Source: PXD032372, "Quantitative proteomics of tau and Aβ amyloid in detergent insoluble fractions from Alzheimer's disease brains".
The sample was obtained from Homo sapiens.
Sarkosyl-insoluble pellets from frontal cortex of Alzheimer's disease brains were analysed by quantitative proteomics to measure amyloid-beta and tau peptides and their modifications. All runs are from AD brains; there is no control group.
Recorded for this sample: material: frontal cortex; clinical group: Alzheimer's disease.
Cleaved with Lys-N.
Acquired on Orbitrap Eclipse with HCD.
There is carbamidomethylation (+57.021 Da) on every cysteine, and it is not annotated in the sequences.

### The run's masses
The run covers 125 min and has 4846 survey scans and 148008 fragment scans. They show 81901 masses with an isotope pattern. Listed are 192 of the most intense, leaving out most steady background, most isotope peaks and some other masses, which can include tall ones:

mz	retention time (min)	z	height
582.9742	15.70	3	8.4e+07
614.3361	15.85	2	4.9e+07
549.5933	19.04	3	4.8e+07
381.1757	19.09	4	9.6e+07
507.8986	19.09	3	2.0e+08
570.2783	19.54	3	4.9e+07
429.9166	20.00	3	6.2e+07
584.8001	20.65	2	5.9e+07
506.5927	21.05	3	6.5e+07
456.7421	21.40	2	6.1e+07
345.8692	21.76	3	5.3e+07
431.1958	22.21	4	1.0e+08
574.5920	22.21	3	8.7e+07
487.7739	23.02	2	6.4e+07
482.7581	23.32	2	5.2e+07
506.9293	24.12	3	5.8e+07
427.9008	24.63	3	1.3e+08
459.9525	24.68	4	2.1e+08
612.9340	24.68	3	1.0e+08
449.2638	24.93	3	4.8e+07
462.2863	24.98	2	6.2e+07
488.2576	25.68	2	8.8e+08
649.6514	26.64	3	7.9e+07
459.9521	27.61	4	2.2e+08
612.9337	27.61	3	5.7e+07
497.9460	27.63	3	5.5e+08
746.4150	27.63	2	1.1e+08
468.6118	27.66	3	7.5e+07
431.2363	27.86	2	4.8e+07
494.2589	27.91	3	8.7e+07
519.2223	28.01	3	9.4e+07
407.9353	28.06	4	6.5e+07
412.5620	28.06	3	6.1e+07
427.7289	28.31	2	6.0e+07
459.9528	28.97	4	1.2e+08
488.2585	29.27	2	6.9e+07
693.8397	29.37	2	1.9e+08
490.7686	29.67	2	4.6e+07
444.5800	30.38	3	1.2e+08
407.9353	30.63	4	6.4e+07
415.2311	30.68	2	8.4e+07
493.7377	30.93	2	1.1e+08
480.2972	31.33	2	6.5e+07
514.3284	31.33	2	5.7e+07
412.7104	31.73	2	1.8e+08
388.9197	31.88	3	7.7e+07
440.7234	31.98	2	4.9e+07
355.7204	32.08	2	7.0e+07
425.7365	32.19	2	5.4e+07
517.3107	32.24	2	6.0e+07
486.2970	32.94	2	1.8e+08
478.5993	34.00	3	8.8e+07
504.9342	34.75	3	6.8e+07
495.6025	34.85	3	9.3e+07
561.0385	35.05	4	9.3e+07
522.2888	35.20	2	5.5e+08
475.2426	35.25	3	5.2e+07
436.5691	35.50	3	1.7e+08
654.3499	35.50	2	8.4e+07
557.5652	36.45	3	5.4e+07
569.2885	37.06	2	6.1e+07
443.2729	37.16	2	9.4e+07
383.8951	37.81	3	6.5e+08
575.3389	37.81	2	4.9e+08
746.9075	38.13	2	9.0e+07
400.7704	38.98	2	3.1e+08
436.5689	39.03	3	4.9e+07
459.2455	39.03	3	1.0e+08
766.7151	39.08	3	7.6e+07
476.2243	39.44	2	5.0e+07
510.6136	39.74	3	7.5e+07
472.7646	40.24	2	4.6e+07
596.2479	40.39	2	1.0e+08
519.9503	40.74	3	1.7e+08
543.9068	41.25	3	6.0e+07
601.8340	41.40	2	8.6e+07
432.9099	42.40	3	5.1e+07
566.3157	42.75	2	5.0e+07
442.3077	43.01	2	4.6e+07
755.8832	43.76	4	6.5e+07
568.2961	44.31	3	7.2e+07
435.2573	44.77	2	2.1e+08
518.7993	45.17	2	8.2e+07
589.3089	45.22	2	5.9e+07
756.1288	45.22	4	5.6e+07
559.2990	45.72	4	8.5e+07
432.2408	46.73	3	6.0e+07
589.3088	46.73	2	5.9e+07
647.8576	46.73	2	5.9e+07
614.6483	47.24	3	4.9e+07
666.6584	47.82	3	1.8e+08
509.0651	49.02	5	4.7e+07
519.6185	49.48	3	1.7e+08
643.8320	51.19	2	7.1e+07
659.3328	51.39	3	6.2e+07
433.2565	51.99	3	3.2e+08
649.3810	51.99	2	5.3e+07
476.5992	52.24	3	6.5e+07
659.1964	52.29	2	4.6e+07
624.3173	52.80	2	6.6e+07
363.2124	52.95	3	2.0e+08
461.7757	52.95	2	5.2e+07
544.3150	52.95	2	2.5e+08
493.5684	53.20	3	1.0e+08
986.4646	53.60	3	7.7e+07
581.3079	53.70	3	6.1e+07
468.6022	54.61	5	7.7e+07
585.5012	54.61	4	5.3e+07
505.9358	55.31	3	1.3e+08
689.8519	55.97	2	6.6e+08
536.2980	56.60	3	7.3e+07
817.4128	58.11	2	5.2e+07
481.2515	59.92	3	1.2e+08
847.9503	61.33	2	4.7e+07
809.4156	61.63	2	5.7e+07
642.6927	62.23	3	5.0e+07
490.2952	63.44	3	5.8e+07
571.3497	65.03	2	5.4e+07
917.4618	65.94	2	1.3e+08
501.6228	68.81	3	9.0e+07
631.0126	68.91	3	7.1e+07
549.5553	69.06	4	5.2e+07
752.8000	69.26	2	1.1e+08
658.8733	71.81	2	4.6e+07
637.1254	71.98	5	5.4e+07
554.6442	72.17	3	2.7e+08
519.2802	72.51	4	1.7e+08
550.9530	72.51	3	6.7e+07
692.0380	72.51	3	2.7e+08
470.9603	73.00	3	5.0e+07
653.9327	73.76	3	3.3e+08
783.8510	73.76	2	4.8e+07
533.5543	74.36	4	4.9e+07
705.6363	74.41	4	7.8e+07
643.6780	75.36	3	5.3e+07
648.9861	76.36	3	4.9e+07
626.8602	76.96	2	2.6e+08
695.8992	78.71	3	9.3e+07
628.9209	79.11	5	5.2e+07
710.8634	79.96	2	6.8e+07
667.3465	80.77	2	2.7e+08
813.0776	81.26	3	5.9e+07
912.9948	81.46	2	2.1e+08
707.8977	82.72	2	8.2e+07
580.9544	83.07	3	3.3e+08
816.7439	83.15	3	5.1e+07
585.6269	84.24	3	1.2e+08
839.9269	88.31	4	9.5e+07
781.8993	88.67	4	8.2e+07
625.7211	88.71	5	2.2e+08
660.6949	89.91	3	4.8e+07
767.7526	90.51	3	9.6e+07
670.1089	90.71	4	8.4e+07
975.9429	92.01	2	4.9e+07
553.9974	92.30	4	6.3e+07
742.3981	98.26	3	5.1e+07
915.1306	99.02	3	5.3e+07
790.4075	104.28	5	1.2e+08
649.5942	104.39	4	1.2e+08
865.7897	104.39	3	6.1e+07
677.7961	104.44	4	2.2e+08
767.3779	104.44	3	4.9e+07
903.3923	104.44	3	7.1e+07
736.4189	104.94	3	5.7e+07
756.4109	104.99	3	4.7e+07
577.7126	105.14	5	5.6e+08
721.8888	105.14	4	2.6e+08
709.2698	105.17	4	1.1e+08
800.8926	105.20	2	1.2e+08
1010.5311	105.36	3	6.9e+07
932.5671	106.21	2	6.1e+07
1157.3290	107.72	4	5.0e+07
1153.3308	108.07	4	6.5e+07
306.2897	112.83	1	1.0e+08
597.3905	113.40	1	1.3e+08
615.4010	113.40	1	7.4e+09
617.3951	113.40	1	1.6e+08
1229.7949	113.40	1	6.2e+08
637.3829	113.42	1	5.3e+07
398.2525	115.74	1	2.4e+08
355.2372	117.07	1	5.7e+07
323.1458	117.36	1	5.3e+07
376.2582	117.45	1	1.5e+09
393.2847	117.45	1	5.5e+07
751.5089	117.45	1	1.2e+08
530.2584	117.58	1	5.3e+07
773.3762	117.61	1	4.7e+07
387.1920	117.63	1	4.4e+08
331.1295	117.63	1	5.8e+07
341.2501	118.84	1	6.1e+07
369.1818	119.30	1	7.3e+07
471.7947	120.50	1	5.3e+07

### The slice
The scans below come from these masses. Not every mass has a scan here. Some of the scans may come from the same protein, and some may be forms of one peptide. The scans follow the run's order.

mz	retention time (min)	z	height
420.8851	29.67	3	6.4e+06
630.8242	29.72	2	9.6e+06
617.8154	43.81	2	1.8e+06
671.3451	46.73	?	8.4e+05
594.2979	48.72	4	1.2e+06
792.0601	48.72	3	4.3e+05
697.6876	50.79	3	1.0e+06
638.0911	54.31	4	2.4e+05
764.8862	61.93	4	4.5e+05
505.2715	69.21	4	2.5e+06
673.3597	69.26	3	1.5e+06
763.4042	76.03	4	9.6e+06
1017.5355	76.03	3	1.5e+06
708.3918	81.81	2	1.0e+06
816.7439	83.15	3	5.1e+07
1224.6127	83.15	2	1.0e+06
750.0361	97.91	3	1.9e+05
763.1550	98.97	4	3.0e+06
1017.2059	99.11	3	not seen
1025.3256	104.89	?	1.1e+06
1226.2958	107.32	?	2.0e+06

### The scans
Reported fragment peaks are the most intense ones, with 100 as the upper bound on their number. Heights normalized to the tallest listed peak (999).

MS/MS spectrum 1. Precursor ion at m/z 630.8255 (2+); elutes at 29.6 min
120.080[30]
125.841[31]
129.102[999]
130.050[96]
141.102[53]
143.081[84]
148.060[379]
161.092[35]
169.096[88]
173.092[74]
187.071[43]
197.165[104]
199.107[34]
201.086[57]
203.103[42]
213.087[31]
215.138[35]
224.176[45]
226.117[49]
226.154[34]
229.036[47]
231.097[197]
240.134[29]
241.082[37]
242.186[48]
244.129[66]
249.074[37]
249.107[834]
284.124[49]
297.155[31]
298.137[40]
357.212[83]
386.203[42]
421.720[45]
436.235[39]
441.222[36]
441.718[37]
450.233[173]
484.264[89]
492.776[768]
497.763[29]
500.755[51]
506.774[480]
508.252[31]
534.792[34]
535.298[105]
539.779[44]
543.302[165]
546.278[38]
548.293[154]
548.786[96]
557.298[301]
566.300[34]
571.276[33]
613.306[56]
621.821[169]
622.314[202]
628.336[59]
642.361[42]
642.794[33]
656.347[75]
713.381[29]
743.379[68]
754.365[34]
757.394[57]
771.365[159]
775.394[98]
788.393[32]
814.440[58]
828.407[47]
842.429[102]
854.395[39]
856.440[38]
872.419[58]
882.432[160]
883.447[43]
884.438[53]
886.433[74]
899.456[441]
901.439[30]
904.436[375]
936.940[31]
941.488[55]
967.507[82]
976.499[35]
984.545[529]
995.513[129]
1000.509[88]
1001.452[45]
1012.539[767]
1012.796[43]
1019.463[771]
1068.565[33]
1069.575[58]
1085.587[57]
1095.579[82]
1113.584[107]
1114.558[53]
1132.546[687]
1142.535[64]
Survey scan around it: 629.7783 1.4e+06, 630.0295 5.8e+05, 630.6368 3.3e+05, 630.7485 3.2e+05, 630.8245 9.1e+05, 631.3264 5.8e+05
Rank 1: KLDEREAGITE
Reliability: high
From: Triosephosphate isomerase (TPI1, P60174)
Peaks accounted for: 249.11 y2 | 1019.46 y9 | 1012.54 b9 | 1132.55 y10 | 984.55 a9 | 506.77 b9^2+ | 899.46 b8 | 148.06 y1 | 904.44 y8 | 557.30 b10^2+ | 622.31 p-NH3^2+ | 231.10 y2-H2O | 450.23 b8^2+ | 621.82 p-H2O^2+ | 882.43 b8-NH3 | 548.29 b10-H2O^2+ | 995.51 b9-NH3 | 1113.58 b10 | 842.43 b7 | 775.39 y7 | 548.79 b10-NH3^2+ | 130.05 y1-H2O | 357.21 b3 | 1095.58 b10-H2O | 886.43 y8-H2O | 173.09 internal-EA-CO | 814.44 a7 | 201.09 internal-EA | 1085.59 a10 | 242.19 b2 | 421.72 b7^2+ | 1001.45 y9-H2O | 224.18 b2-H2O | 642.36 b5 | 386.20 b6^2+ | 441.72 b8-NH3^2+ | 441.22 b8-H2O^2+ | 215.14 internal-IT | 754.37 b6-NH3 | 497.76 b9-H2O^2+

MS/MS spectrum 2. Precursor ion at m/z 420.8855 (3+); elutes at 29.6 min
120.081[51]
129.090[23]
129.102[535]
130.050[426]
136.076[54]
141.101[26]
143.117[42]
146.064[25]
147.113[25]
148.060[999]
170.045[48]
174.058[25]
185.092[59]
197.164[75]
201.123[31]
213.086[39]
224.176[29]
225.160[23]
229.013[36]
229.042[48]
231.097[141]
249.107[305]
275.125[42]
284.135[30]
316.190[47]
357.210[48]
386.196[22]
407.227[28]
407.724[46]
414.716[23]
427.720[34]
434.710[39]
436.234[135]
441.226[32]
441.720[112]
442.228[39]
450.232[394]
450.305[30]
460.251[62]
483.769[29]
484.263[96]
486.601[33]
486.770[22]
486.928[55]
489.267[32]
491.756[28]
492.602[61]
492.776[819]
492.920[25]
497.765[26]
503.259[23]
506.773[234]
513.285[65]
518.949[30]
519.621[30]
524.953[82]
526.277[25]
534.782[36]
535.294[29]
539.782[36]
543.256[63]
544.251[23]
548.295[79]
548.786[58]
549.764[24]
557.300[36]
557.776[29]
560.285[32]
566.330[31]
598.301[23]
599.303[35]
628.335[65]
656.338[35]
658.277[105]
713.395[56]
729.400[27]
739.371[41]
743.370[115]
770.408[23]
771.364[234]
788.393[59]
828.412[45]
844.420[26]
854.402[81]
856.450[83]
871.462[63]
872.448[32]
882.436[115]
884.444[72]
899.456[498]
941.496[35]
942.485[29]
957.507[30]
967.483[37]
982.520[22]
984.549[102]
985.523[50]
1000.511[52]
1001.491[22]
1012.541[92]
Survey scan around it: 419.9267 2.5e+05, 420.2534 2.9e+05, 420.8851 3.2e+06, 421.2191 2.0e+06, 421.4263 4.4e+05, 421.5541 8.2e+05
The same neutral mass as scan 1, in a different charge state and at about the same time. Recurring here: that scan's b3, b8, b8^2+, b9, b9^2+, b10^2+, y1 and y2.
Rank 1: KLDEREAGITE
Reliability: high
From: Triosephosphate isomerase (TPI1, P60174)
Peaks accounted for: 148.06 y1 | 899.46 b8 | 130.05 y1-H2O | 450.23 b8^2+ | 249.11 y2 | 506.77 b9^2+ | 231.10 y2-H2O | 882.44 b8-NH3 | 441.72 b8-NH3^2+ | 984.55 a9 | 1012.54 b9 | 548.30 b10-H2O^2+ | 871.46 a8 | 548.79 b10-NH3^2+ | 357.21 b3 | 557.30 b10^2+ | 441.23 b8-H2O^2+ | 557.78 y10-H2O^2+ | 224.18 b2-H2O | 497.77 b9-H2O^2+ | 225.16 b2-NH3

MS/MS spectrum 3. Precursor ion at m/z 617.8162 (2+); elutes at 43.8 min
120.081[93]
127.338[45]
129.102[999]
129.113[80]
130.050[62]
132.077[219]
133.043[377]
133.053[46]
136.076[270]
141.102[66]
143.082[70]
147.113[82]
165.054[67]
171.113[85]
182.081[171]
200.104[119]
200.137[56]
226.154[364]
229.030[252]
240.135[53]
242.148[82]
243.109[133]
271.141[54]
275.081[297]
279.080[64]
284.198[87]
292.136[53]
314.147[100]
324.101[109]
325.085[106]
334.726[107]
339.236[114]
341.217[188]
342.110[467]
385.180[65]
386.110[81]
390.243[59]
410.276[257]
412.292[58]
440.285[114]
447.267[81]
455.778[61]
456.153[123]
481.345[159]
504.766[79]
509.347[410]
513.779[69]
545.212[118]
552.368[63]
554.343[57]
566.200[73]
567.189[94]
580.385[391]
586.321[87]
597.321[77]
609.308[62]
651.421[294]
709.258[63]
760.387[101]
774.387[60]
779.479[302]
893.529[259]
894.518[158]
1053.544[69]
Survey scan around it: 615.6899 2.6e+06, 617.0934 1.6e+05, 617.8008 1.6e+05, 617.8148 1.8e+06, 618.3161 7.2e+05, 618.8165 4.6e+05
Rank 1: PKIAVAAQNCY
Reliability: high
From: Triosephosphate isomerase (TPI1, P60174)
Peaks accounted for: 342.11 y2 | 509.35 b5 | 580.39 b6 | 133.04 Imm-C(cam) | 226.15 b2 | 779.48 b8 | 275.08 internal-NC | 651.42 b7 | 136.08 Imm-Y | 893.53 b9 | 410.28 b4 | 182.08 y1 | 243.11 internal-QN | 456.15 y3 | 200.10 internal-AQ | 339.24 b3 | 324.10 y2-H2O | 314.15 internal-AQN | 567.19 y4-NH3 | 284.20 internal-IAV | 171.11 internal-AV | 242.15 internal-AVA | 447.27 b9^2+ | 566.20 y4-H2O | 143.08 internal-AA | 1053.54 b10 | 709.26 y6-NH3 | 609.31 p-NH3^2+ | 390.24 b8^2+ | 412.29 internal-KIAV | 271.14 internal-AAQ

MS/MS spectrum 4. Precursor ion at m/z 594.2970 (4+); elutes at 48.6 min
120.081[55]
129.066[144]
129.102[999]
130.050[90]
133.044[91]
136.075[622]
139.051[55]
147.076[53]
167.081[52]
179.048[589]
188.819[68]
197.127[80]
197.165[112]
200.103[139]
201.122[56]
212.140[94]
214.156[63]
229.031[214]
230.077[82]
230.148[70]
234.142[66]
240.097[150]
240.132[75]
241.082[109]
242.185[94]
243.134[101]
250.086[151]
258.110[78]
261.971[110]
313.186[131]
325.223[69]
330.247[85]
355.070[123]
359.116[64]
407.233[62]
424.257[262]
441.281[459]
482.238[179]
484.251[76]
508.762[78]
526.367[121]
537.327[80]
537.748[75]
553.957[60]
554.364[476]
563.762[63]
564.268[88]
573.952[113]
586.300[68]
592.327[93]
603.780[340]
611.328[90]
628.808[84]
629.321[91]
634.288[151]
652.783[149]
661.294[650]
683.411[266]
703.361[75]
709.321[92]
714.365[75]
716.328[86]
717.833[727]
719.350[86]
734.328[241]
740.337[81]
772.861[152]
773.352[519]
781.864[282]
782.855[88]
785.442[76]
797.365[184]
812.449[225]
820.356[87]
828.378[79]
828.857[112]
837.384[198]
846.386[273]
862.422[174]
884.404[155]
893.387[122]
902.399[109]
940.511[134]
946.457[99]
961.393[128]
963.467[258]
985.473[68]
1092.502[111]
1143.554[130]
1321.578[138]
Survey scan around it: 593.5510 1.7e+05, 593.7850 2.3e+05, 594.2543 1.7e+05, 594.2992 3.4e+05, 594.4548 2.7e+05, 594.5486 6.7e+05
Rank 1: KIAQLEEQLDNETKERQAAC
Reliability: high
From: Myosin-9 (MYH9, P35579)
Peaks accounted for: 717.83 y12^2+ | 661.29 y11^2+ | 179.05 y1 | 773.35 y13-NH3^2+ | 554.36 b5 | 441.28 b4 | 603.78 y10^2+ | 781.86 y13^2+ | 846.39 y14^2+ | 683.41 b6 | 424.26 b4-NH3 | 963.47 y8 | 734.33 y6 | 812.45 b7 | 837.38 y14-H2O^2+ | 482.24 y8^2+ | 862.42 y7 | 772.86 y13-H2O^2+ | 250.09 y2 | 240.10 internal-EQ-H2O | 652.78 y11-NH3^2+ | 200.10 internal-AQ | 1321.58 y11 | 940.51 b8 | 313.19 internal-IAQ | 526.37 a5 | 1092.50 y9 | 902.40 y15-NH3^2+ | 243.13 internal-LE | 212.14 b4-H2O^2+ | 242.19 b2 | 709.32 y12-NH3^2+ | 133.04 Imm-C(cam) | 230.08 internal-DN | 258.11 internal-EQ | 537.75 y9-H2O^2+ | 230.15 internal-TK

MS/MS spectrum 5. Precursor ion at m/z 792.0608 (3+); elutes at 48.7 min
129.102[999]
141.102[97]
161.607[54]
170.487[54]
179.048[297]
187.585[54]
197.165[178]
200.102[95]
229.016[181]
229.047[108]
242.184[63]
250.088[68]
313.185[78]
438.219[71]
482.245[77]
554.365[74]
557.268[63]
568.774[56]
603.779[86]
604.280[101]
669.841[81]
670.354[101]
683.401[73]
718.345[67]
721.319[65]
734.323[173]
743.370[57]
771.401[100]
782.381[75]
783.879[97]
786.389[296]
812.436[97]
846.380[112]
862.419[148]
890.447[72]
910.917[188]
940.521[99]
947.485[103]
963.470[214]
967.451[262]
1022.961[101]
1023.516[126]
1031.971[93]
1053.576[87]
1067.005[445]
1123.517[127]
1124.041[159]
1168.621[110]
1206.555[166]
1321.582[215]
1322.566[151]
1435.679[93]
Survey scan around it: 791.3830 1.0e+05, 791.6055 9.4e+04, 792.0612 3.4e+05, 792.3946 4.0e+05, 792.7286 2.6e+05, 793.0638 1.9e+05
The same neutral mass as scan 4, at another charge and at about the same time. The peaks in common include that scan's y2, y6, y7, y8, y8^2+, y10^2+, y11 and y14^2+.
Rank 1: KIAQLEEQLDNETKERQAAC
Reliability: high
From: Myosin-9 (MYH9, P35579)
Peaks accounted for: 1067.01 y18^2+ | 179.05 y1 | 786.39 p-NH3^3+ | 967.45 y16^2+ | 1321.58 y11 | 963.47 y8 | 910.92 y15^2+ | 734.32 y6 | 1206.56 y10 | 862.42 y7 | 1123.52 y19^2+ | 846.38 y14^2+ | 1168.62 b10 | 604.28 y10^2+ 13C | 1022.96 y17-NH3^2+ | 940.52 b8 | 812.44 b7 | 200.10 internal-AQ | 1053.58 b9 | 603.78 y10^2+ | 313.19 internal-IAQ | 482.25 y8^2+ | 554.37 b5 | 683.40 b6 | 250.09 y2 | 242.18 b2

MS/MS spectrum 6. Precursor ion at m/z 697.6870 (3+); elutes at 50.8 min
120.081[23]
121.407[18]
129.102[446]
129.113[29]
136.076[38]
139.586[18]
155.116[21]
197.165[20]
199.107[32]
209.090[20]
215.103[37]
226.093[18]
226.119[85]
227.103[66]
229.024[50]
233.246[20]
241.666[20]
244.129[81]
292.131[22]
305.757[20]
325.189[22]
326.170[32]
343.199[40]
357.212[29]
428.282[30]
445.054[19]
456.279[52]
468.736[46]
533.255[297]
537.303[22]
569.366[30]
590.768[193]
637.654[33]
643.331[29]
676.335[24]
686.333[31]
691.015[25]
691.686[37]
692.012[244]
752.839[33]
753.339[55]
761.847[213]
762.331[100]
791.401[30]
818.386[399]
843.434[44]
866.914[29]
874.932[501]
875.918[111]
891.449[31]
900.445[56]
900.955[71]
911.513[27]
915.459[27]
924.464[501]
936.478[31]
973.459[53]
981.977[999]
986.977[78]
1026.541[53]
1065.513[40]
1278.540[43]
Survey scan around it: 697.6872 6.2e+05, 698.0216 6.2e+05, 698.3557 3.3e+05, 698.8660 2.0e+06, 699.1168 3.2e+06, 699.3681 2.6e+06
Rank 1: KDVLLQVDDERRNAEQY
Reliability: high
From: Myosin-9 (MYH9, P35579)
Peaks accounted for: 981.98 y16^2+ | 874.93 y14^2+ | 924.46 y15^2+ | 818.39 y13^2+ | 533.26 y8^2+ | 692.01 p-NH3^3+ | 761.85 y12^2+ | 590.77 y9^2+ | 226.12 b2-H2O | 244.13 b2 | 227.10 b2-NH3 | 753.34 y12-NH3^2+ | 973.46 y16-NH3^2+ | 1026.54 b9 | 456.28 b4 | 468.74 y7^2+ | 1278.54 y10-NH3 | 343.20 b3 | 1065.51 y8 | 136.08 Imm-Y | 215.10 internal-DV | 691.69 p-H2O^3+ | 752.84 y12-H2O^2+ | 326.17 b3-NH3 | 891.45 b15^2+ | 569.37 b5 | 129.11 Imm-R | 915.46 y15-H2O^2+ | 911.51 b8 | 292.13 y2-H2O | 325.19 b3-H2O

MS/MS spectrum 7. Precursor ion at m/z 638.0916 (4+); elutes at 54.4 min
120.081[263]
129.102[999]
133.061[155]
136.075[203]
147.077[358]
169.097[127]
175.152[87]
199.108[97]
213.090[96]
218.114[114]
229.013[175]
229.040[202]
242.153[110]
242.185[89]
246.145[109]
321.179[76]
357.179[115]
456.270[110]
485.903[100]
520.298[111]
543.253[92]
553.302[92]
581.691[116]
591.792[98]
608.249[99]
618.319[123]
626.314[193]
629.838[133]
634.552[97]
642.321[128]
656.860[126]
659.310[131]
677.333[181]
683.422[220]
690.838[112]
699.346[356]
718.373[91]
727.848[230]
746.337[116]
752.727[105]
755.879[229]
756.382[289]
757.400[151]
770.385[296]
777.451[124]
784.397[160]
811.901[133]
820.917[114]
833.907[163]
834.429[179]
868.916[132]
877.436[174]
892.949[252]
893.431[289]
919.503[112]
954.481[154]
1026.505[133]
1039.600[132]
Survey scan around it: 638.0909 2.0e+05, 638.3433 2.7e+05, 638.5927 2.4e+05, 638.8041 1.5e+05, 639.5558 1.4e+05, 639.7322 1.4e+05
Rank 1: KKANLQIDQINTDLNLERSHAQ
Reliability: high
From: Myosin-9 (MYH9, P35579)
Peaks accounted for: 129.10 b2^2+ | 147.08 y1 | 699.35 y12^2+ | 756.38 y13^2+ 13C | 755.88 y13^2+ | 683.42 b6 | 877.44 y15^2+ | 954.48 y8 | 868.92 y15-NH3^2+ | 1039.60 b9 | 642.32 y11^2+ | 357.18 internal-QID | 218.11 y2 | 690.84 y12-NH3^2+ | 520.30 b9^2+ | 456.27 b8^2+ | 591.79 y10^2+ | 213.09 y4-NH3^2+

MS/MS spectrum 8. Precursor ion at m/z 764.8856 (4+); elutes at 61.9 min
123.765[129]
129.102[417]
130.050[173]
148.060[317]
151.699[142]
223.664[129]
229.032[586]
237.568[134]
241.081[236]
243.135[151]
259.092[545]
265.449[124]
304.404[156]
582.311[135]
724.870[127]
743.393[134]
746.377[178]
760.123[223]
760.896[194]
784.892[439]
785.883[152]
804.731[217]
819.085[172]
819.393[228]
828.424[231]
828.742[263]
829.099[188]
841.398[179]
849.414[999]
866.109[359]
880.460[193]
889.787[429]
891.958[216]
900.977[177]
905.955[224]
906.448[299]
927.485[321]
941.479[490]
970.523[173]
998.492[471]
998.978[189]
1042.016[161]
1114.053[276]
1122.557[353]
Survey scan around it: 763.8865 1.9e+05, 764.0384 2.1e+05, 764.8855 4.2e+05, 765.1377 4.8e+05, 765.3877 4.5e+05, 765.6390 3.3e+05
Rank 1: KRQAQQERDELADEIANSSGKGALALEE
Reliability: fairly high
From: Myosin-9 (MYH9, P35579)
Peaks accounted for: 849.41 b14^2+ | 259.09 y2-H2O | 941.48 b16^2+ | 998.49 b17^2+ | 784.89 b13^2+ | 889.79 b25^3+ | 866.11 b24^3+ | 1122.56 b9-H2O | 927.49 b26^3+ | 148.06 y1 | 1114.05 b20^2+ | 828.42 b23^3+ | 905.96 b15^2+ | 804.73 b22^3+ | 130.05 y1-H2O | 1042.02 b18^2+ | 243.14 internal-EL

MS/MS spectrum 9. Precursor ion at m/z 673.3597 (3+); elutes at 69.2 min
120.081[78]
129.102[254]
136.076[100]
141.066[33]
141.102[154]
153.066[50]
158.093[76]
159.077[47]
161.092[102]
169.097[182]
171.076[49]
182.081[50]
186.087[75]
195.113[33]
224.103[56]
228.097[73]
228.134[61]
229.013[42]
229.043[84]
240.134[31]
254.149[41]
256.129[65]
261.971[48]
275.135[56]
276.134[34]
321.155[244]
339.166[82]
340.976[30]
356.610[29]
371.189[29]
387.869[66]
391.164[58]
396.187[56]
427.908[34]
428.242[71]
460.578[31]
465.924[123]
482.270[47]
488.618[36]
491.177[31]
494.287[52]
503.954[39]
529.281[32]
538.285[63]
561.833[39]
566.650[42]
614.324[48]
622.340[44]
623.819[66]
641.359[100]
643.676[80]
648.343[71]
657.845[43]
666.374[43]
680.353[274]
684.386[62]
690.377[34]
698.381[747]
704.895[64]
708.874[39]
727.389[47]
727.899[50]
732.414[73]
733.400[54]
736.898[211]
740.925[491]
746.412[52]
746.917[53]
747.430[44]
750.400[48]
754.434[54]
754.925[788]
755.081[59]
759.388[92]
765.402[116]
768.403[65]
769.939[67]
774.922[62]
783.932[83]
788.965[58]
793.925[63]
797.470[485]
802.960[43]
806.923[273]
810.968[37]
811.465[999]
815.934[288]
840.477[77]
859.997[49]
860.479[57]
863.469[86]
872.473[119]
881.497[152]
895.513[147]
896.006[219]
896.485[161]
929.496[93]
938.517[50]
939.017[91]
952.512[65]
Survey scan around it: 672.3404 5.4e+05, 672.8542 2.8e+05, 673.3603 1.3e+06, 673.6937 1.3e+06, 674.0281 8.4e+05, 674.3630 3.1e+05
Rank 1: KM(ox)N(deam)GRKQSLGELIGTLNAA
Reliability: fairly high
From: Triosephosphate isomerase (TPI1, P60174)
Peaks accounted for: 815.93 b15^2+ | 680.35 b12^2+ | 806.92 b15-H2O^2+ | 736.90 b13^2+ | 872.47 b16^2+ | 765.40 b14^2+ | 161.09 y2 | 641.36 y7-H2O | 929.50 b17^2+ | 863.47 b16-H2O^2+ | 623.82 b11^2+ | 391.16 b3 | 275.14 y3 | 754.43 y8-H2O | 727.90 b13-H2O^2+ | 276.13 b2 | 371.19 y4-NH3

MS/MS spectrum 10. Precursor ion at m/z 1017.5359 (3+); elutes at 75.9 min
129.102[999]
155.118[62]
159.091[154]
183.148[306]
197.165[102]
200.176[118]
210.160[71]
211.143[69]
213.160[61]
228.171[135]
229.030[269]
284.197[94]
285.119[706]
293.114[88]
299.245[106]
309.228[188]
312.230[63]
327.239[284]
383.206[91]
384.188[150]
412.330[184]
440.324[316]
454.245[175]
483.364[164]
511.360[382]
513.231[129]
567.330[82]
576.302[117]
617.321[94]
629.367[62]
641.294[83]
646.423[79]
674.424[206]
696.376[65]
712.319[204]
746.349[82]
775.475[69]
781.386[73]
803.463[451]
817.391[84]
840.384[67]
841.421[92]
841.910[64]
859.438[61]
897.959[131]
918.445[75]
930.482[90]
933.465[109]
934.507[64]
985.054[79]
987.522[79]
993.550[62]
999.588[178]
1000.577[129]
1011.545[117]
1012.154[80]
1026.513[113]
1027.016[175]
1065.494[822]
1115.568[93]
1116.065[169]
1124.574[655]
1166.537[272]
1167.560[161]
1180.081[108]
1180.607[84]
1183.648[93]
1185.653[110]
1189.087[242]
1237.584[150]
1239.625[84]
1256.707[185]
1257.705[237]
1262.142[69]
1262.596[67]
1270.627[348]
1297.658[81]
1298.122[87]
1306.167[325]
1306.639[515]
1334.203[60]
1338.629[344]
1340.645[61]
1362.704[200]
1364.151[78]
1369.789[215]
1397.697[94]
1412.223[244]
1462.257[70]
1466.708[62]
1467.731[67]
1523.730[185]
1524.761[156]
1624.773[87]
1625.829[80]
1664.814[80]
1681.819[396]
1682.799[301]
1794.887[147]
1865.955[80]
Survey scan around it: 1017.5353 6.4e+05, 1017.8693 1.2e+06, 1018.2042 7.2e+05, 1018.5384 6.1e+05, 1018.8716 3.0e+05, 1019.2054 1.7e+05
Rank 1: KVVLAYEPVWAIGTGKTATPQQAQEVHE
Reliability: high
From: Triosephosphate isomerase (TPI1, P60174)
Peaks accounted for: 1065.49 y9 | 285.12 y2 | 1124.57 y21^2+ | 803.46 b7 | 1681.82 y16 | 511.36 b5 | 1270.63 y23^2+ | 1338.63 y12 | 440.32 b4 | 327.24 b3 | 1166.54 y10 | 1412.22 y26^2+ | 1189.09 y22^2+ | 1257.71 b11 13C | 1369.79 b12 | 674.42 b6 | 712.32 y6 | 1362.70 y25^2+ | 309.23 b3-H2O | 1523.73 y14 | 1256.71 b11 | 412.33 a4 | 999.59 b9 | 1027.02 y19^2+ 13C | 454.25 internal-PVWA | 1116.07 y21-NH3^2+ | 483.36 a5 | 159.09 Imm-W | 384.19 y3 | 1237.58 y11 | 1794.89 y17 | 228.17 b2 | 897.96 y17^2+ | 513.23 y4 | 200.18 a2 | 1011.55 p-H2O^3+ | 1026.51 y19^2+ | 1185.65 b10 | 933.47 y18^2+ | 1180.08 y22-H2O^2+ | 299.25 a3 | 284.20 internal-VLA | 1115.57 y21-H2O^2+ | 841.42 y16^2+ | 383.21 internal-PVW | 293.11 internal-YE | 1624.77 y15 | 641.29 y5 | 567.33 internal-PVWAI | 1664.81 y16-NH3 | 1865.96 y18 | 985.05 b19-NH3^2+ | 210.16 b2-H2O | 775.48 a7 | 211.14 b2-NH3 | 840.38 y7 | 934.51 b18-NH3^2+ | 312.23 internal-VVL | 1466.71 y13 | 993.55 b19^2+ | 155.12 b3-H2O^2+ | 213.16 internal-VL | 1334.20 b25^2+

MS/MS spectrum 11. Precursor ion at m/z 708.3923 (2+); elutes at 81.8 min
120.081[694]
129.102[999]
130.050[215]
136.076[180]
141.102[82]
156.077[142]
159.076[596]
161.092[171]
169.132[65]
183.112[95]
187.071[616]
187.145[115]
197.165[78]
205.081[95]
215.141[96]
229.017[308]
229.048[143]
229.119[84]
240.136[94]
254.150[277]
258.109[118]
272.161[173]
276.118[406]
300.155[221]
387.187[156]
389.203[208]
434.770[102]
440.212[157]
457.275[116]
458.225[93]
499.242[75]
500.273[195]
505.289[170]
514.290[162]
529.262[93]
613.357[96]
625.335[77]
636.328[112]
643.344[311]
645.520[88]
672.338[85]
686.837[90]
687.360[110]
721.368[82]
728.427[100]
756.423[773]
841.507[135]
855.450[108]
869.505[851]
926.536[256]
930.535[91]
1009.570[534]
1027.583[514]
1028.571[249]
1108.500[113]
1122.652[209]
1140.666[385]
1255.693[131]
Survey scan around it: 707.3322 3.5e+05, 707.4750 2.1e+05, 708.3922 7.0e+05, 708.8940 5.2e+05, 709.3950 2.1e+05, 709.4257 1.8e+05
Rank 1: KQSLGELIGTLN(deam)AA
Reliability: high
From: Triosephosphate isomerase (TPI1, P60174)
Peaks accounted for: 869.51 b8 | 756.42 b7 | 187.07 internal-GE | 159.08 internal-GT | 1009.57 b10-H2O | 1027.58 b10 | 276.12 y3 | 1140.67 b11 | 643.34 b6 | 254.15 internal-IGT-H2O | 926.54 b9 | 300.16 internal-LGE | 1122.65 b11-H2O | 389.20 y4 | 272.16 internal-IGT | 161.09 y2 | 505.29 b10-H2O^2+ | 514.29 b5 | 387.19 internal-SLGE | 1255.69 b12 | 258.11 y3-H2O | 457.28 b4 | 187.15 internal-TL-CO | 728.43 a7 | 215.14 internal-TL | 240.14 b2-NH3 | 529.26 y6-H2O | 229.12 internal-LN(deam) | 625.34 b6-H2O

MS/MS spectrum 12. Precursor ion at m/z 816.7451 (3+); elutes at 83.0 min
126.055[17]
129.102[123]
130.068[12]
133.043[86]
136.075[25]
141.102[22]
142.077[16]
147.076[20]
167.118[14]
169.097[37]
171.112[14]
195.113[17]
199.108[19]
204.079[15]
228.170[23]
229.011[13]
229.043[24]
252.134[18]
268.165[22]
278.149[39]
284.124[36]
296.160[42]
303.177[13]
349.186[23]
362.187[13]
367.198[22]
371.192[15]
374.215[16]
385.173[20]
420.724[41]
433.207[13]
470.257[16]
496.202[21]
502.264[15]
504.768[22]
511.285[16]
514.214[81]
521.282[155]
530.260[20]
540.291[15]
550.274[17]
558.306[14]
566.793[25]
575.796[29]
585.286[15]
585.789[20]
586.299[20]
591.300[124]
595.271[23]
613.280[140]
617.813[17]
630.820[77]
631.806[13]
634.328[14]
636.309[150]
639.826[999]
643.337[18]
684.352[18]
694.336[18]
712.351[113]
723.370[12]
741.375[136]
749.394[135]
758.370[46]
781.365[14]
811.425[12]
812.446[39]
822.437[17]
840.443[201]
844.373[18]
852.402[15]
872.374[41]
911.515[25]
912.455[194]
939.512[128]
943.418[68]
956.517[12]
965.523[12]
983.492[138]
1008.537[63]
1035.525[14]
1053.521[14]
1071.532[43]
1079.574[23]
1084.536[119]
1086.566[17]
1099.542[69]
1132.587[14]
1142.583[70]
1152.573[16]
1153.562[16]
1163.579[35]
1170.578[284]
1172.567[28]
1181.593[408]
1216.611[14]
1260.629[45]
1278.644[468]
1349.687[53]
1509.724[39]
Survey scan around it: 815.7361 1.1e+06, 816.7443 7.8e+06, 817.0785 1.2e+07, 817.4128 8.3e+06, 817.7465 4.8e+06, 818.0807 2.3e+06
Rank 1: KVPADTEVVCAPPTAYIDFARQ
Reliability: high
From: Triosephosphate isomerase (TPI1, P60174)
Peaks accounted for: 639.83 y11^2+ | 1278.64 y11 | 1181.59 y10 | 1170.58 b11 | 840.44 b8 | 912.46 y7 | 521.28 y4 | 636.31 y5 | 613.28 internal-PADTEV | 983.49 y8 | 741.38 b7 | 749.39 y6 | 939.51 b9 | 591.30 y10^2+ | 1084.54 y9 | 133.04 Imm-C(cam) | 514.21 internal-PADTE | 630.82 y11-H2O^2+ | 1142.58 b21-H2O^2+ | 1099.54 b10 | 1349.69 y12 | 1260.63 y11-H2O | 296.16 internal-PPT | 420.72 b8^2+ | 278.15 internal-PPT-H2O | 1509.72 y13 | 812.45 a8 | 169.10 internal-PA | 284.12 internal-PAD | 1163.58 y10-H2O | 136.08 Imm-Y | 911.52 a9 | 228.17 b2 | 268.17 internal-VPA | 141.10 internal-PA-CO | 367.20 internal-APPT | 530.26 internal-PPTAY | 385.17 internal-PADT | 147.08 y1 | 585.79 b11^2+ | 199.11 internal-PT | 195.11 internal-PP | 822.44 b8-H2O | 550.27 b10^2+ | 1153.56 b11-NH3 | 470.26 b9^2+ | 511.29 b5 | 1152.57 b11-H2O | 374.22 y3 | 371.19 b7^2+ | 171.11 internal-PT-CO | 167.12 internal-PP-CO | 433.21 internal-PTAY | 303.18 y2 | 362.19 b7-H2O^2+ | 723.37 b7-H2O

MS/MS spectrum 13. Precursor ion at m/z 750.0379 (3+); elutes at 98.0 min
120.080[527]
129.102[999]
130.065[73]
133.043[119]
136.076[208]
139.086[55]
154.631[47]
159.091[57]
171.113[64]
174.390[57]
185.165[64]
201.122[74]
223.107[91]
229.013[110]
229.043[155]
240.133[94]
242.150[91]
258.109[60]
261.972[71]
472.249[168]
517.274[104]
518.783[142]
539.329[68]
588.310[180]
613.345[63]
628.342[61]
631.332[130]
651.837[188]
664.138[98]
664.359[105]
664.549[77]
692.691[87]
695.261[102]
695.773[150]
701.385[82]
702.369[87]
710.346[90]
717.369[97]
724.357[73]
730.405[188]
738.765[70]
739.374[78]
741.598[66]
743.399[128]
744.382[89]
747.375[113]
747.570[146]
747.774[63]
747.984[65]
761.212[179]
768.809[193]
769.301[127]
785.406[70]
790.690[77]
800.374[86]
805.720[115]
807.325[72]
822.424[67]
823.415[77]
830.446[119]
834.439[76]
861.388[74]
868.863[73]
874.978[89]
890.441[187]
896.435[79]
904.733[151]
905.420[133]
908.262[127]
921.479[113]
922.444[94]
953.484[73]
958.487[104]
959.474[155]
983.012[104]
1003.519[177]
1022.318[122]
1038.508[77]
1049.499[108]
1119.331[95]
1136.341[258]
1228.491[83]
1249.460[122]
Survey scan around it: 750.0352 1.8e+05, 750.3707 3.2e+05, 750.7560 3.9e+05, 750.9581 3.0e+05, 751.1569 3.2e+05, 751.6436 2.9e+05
Rank 1: KSMEAEMIQLQEELAAAERA
Reliability: fairly high
From: Myosin-9 (MYH9, P35579)
Peaks accounted for: 588.31 y6 | 959.47 y9 | 830.45 y8 | 517.27 y5 | 701.39 y7 | 807.33 b7

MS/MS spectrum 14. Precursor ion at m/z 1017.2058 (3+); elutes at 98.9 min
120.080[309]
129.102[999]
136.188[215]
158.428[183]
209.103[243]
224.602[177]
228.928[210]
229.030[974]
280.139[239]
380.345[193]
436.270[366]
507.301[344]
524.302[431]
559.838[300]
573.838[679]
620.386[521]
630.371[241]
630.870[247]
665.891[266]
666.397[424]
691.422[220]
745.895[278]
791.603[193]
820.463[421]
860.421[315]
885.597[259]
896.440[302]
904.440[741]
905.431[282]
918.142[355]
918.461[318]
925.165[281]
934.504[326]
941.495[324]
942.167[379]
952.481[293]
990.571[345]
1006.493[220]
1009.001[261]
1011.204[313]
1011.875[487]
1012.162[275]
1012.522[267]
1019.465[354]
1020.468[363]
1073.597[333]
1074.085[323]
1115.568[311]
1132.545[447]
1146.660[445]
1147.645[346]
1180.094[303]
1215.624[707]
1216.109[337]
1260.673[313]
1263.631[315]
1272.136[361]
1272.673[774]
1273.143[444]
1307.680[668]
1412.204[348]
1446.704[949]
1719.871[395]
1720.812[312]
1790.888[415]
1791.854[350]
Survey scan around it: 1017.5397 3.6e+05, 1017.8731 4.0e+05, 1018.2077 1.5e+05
Compared with scan 1, this peptide measures about 1788.96 Da heavier. The peaks in common include scan 1's y8, y9 and y10.
Rank 1: KVAHALAEGLGVIACIGEKLDEREAGITE
Reliability: high
From: Triosephosphate isomerase (TPI1, P60174)
Peaks accounted for: 1446.70 y13 | 904.44 y8 | 1215.62 y23^2+ | 573.84 b12^2+ | 1307.68 y25^2+ | 620.39 b6 | 1132.55 y10 | 1146.66 b12 | 524.30 b11^2+ | 666.40 b14^2+ 13C | 820.46 b8 | 1790.89 y16 | 436.27 b4 | 1020.47 y9 13C | 1272.14 y24^2+ | 1019.47 y9 | 990.57 b10 | 507.30 b5 | 1073.60 b21^2+ | 860.42 y15^2+ | 1263.63 y24-NH3^2+ | 1011.20 p-H2O^3+ | 1115.57 y21^2+ | 1180.09 y22^2+ | 952.48 y17^2+ | 665.89 b14^2+ | 630.87 b13^2+ 13C | 209.10 internal-AH | 630.37 b13^2+ | 280.14 internal-AHA | 691.42 b7

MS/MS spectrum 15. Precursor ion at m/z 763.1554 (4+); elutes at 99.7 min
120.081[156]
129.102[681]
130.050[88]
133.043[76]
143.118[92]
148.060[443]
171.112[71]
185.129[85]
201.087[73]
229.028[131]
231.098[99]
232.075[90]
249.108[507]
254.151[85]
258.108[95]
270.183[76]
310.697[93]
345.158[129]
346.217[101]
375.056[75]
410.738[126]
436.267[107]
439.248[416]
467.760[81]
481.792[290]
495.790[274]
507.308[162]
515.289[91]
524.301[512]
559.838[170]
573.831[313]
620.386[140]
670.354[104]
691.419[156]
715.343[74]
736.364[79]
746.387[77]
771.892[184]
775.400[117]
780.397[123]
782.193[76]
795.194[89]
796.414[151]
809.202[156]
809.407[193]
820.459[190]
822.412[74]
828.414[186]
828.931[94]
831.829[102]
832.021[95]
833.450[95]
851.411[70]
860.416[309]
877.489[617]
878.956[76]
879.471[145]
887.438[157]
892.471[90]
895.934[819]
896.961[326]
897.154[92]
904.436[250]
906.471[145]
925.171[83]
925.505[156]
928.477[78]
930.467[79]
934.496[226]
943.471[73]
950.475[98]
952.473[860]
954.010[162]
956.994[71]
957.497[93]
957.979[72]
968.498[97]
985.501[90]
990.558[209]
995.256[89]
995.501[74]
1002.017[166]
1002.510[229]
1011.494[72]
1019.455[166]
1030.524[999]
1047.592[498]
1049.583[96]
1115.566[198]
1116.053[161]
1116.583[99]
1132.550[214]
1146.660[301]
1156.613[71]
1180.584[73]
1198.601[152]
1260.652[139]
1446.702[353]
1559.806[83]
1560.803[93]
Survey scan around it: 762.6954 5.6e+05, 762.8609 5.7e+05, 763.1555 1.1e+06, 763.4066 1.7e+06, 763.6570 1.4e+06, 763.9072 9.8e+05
The same neutral mass as scan 14, in a different charge state. Shared peaks include scan 14's b12^2+, y8, y9, y10, y13, y15^2+, y17^2+ and y21^2+.
Rank 1: KVAHALAEGLGVIACIGEKLDEREAGITE
Reliability: high
From: Triosephosphate isomerase (TPI1, P60174)
Peaks accounted for: 1030.52 y19^2+ | 952.47 y17^2+ | 895.93 y16^2+ | 877.49 b9 | 524.30 b11^2+ | 249.11 y2 | 1047.59 b11 | 148.06 y1 | 439.25 b9^2+ | 1446.70 y13 | 573.83 b12^2+ | 860.42 y15^2+ | 1146.66 b12 | 495.79 b10^2+ | 904.44 y8 | 1002.51 y18^2+ 13C | 934.50 b27^3+ | 1132.55 y10 | 990.56 b10 | 1115.57 y21^2+ | 820.46 b8 | 771.89 y14-NH3^2+ | 1002.02 y18^2+ | 1019.46 y9 | 507.31 b5 | 691.42 b7 | 620.39 b6 | 1260.65 y11 | 345.16 internal-IAC | 410.74 b8^2+ | 780.40 y14^2+ | 775.40 y7 | 436.27 b4 | 346.22 b7^2+ | 231.10 y2-H2O | 258.11 internal-AEG | 1560.80 y14 13C | 310.70 b6^2+ | 143.12 internal-VA-CO | 515.29 b11-H2O^2+ | 232.08 internal-AC | 130.05 y1-H2O | 185.13 internal-AL | 254.15 b5^2+ | 1559.81 y14 | 270.18 internal-LGV | 133.04 Imm-C(cam) | 715.34 y13-NH3^2+ | 943.47 y17-H2O^2+ | 201.09 internal-AE | 171.11 internal-VA | 851.41 y15-H2O^2+

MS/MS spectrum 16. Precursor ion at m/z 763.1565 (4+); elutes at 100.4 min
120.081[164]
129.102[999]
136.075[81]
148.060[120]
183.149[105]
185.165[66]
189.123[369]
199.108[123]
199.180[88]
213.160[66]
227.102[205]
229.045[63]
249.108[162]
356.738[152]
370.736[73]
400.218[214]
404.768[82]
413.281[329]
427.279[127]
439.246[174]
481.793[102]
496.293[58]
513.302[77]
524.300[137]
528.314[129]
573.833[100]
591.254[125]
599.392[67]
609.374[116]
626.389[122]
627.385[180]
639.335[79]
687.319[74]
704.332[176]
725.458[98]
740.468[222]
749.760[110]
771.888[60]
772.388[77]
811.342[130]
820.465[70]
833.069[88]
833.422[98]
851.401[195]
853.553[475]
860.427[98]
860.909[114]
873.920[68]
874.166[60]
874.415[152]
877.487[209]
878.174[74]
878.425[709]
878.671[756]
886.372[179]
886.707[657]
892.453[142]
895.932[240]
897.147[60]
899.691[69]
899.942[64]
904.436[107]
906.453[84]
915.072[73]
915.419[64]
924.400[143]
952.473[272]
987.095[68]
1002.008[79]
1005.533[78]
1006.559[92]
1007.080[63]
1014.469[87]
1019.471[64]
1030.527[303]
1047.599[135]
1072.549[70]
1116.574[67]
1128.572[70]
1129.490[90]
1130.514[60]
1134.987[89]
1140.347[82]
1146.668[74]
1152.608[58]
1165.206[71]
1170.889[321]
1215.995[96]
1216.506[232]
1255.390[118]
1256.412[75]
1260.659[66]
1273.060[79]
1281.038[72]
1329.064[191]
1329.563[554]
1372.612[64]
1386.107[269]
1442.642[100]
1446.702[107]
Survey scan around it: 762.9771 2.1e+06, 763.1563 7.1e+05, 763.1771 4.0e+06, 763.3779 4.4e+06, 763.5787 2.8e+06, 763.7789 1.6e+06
The same neutral mass as scan 14, in a different charge state. The peaks in common include that scan's b8, b11^2+, b12, b12^2+, y8, y9, y13 and y17^2+.
Rank 1: KVAHALAEGLGVIACIGEKLDEREAGITE
Reliability: fairly high
From: Triosephosphate isomerase (TPI1, P60174)
Peaks accounted for: 1030.53 y19^2+ | 952.47 y17^2+ | 895.93 y16^2+ | 877.49 b9 | 851.40 y15-H2O^2+ | 439.25 b9^2+ | 249.11 y2 | 524.30 b11^2+ | 1047.60 b11 | 148.06 y1 | 904.44 y8 | 1446.70 y13 | 573.83 b12^2+ | 1002.01 y18^2+ | 772.39 y14-NH3^2+ 13C | 1146.67 b12 | 820.47 b8 | 1260.66 y11 | 1019.47 y9 | 1007.08 b20-H2O^2+ | 771.89 y14-NH3^2+

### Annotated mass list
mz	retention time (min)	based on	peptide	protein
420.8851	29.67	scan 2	KLDEREAGITE	TPI1
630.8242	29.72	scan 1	KLDEREAGITE	TPI1
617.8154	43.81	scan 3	PKIAVAAQNCY	TPI1
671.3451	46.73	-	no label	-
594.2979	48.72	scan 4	KIAQLEEQLDNETKERQAAC	MYH9
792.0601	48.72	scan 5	KIAQLEEQLDNETKERQAAC	MYH9
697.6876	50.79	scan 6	KDVLLQVDDERRNAEQY	MYH9
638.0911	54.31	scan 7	KKANLQIDQINTDLNLERSHAQ	MYH9
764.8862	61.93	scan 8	KRQAQQERDELADEIANSSGKGALALEE	MYH9
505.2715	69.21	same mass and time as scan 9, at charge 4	KM(ox)N(deam)GRKQSLGELIGTLNAA	TPI1
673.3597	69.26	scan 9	KM(ox)N(deam)GRKQSLGELIGTLNAA	TPI1
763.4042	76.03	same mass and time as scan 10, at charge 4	KVVLAYEPVWAIGTGKTATPQQAQEVHE	TPI1
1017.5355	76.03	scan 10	KVVLAYEPVWAIGTGKTATPQQAQEVHE	TPI1
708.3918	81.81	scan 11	KQSLGELIGTLN(deam)AA	TPI1
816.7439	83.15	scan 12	KVPADTEVVCAPPTAYIDFARQ	TPI1
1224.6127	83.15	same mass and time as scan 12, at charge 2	KVPADTEVVCAPPTAYIDFARQ	TPI1
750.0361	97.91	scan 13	KSMEAEMIQLQEELAAAERA	MYH9
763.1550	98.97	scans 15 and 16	KVAHALAEGLGVIACIGEKLDEREAGITE	TPI1
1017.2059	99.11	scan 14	KVAHALAEGLGVIACIGEKLDEREAGITE	TPI1
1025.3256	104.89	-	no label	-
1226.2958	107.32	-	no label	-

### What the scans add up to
- Scans 1, 2, 3, 9, 10, 11, 12, 14, 15 and 16: 7 peptides of Triosephosphate isomerase (TPI1, P60174). These scans cover residues 14-54, 58-68, 113-141 and 160-187 of its 249 residues.
- Scans 4, 5, 6, 7, 8 and 13: 5 peptides of Myosin-9 (MYH9, P35579). These scans cover residues 1676-1723, 1753-1774, 1815-1834 and 1845-1861 of its 1960 residues.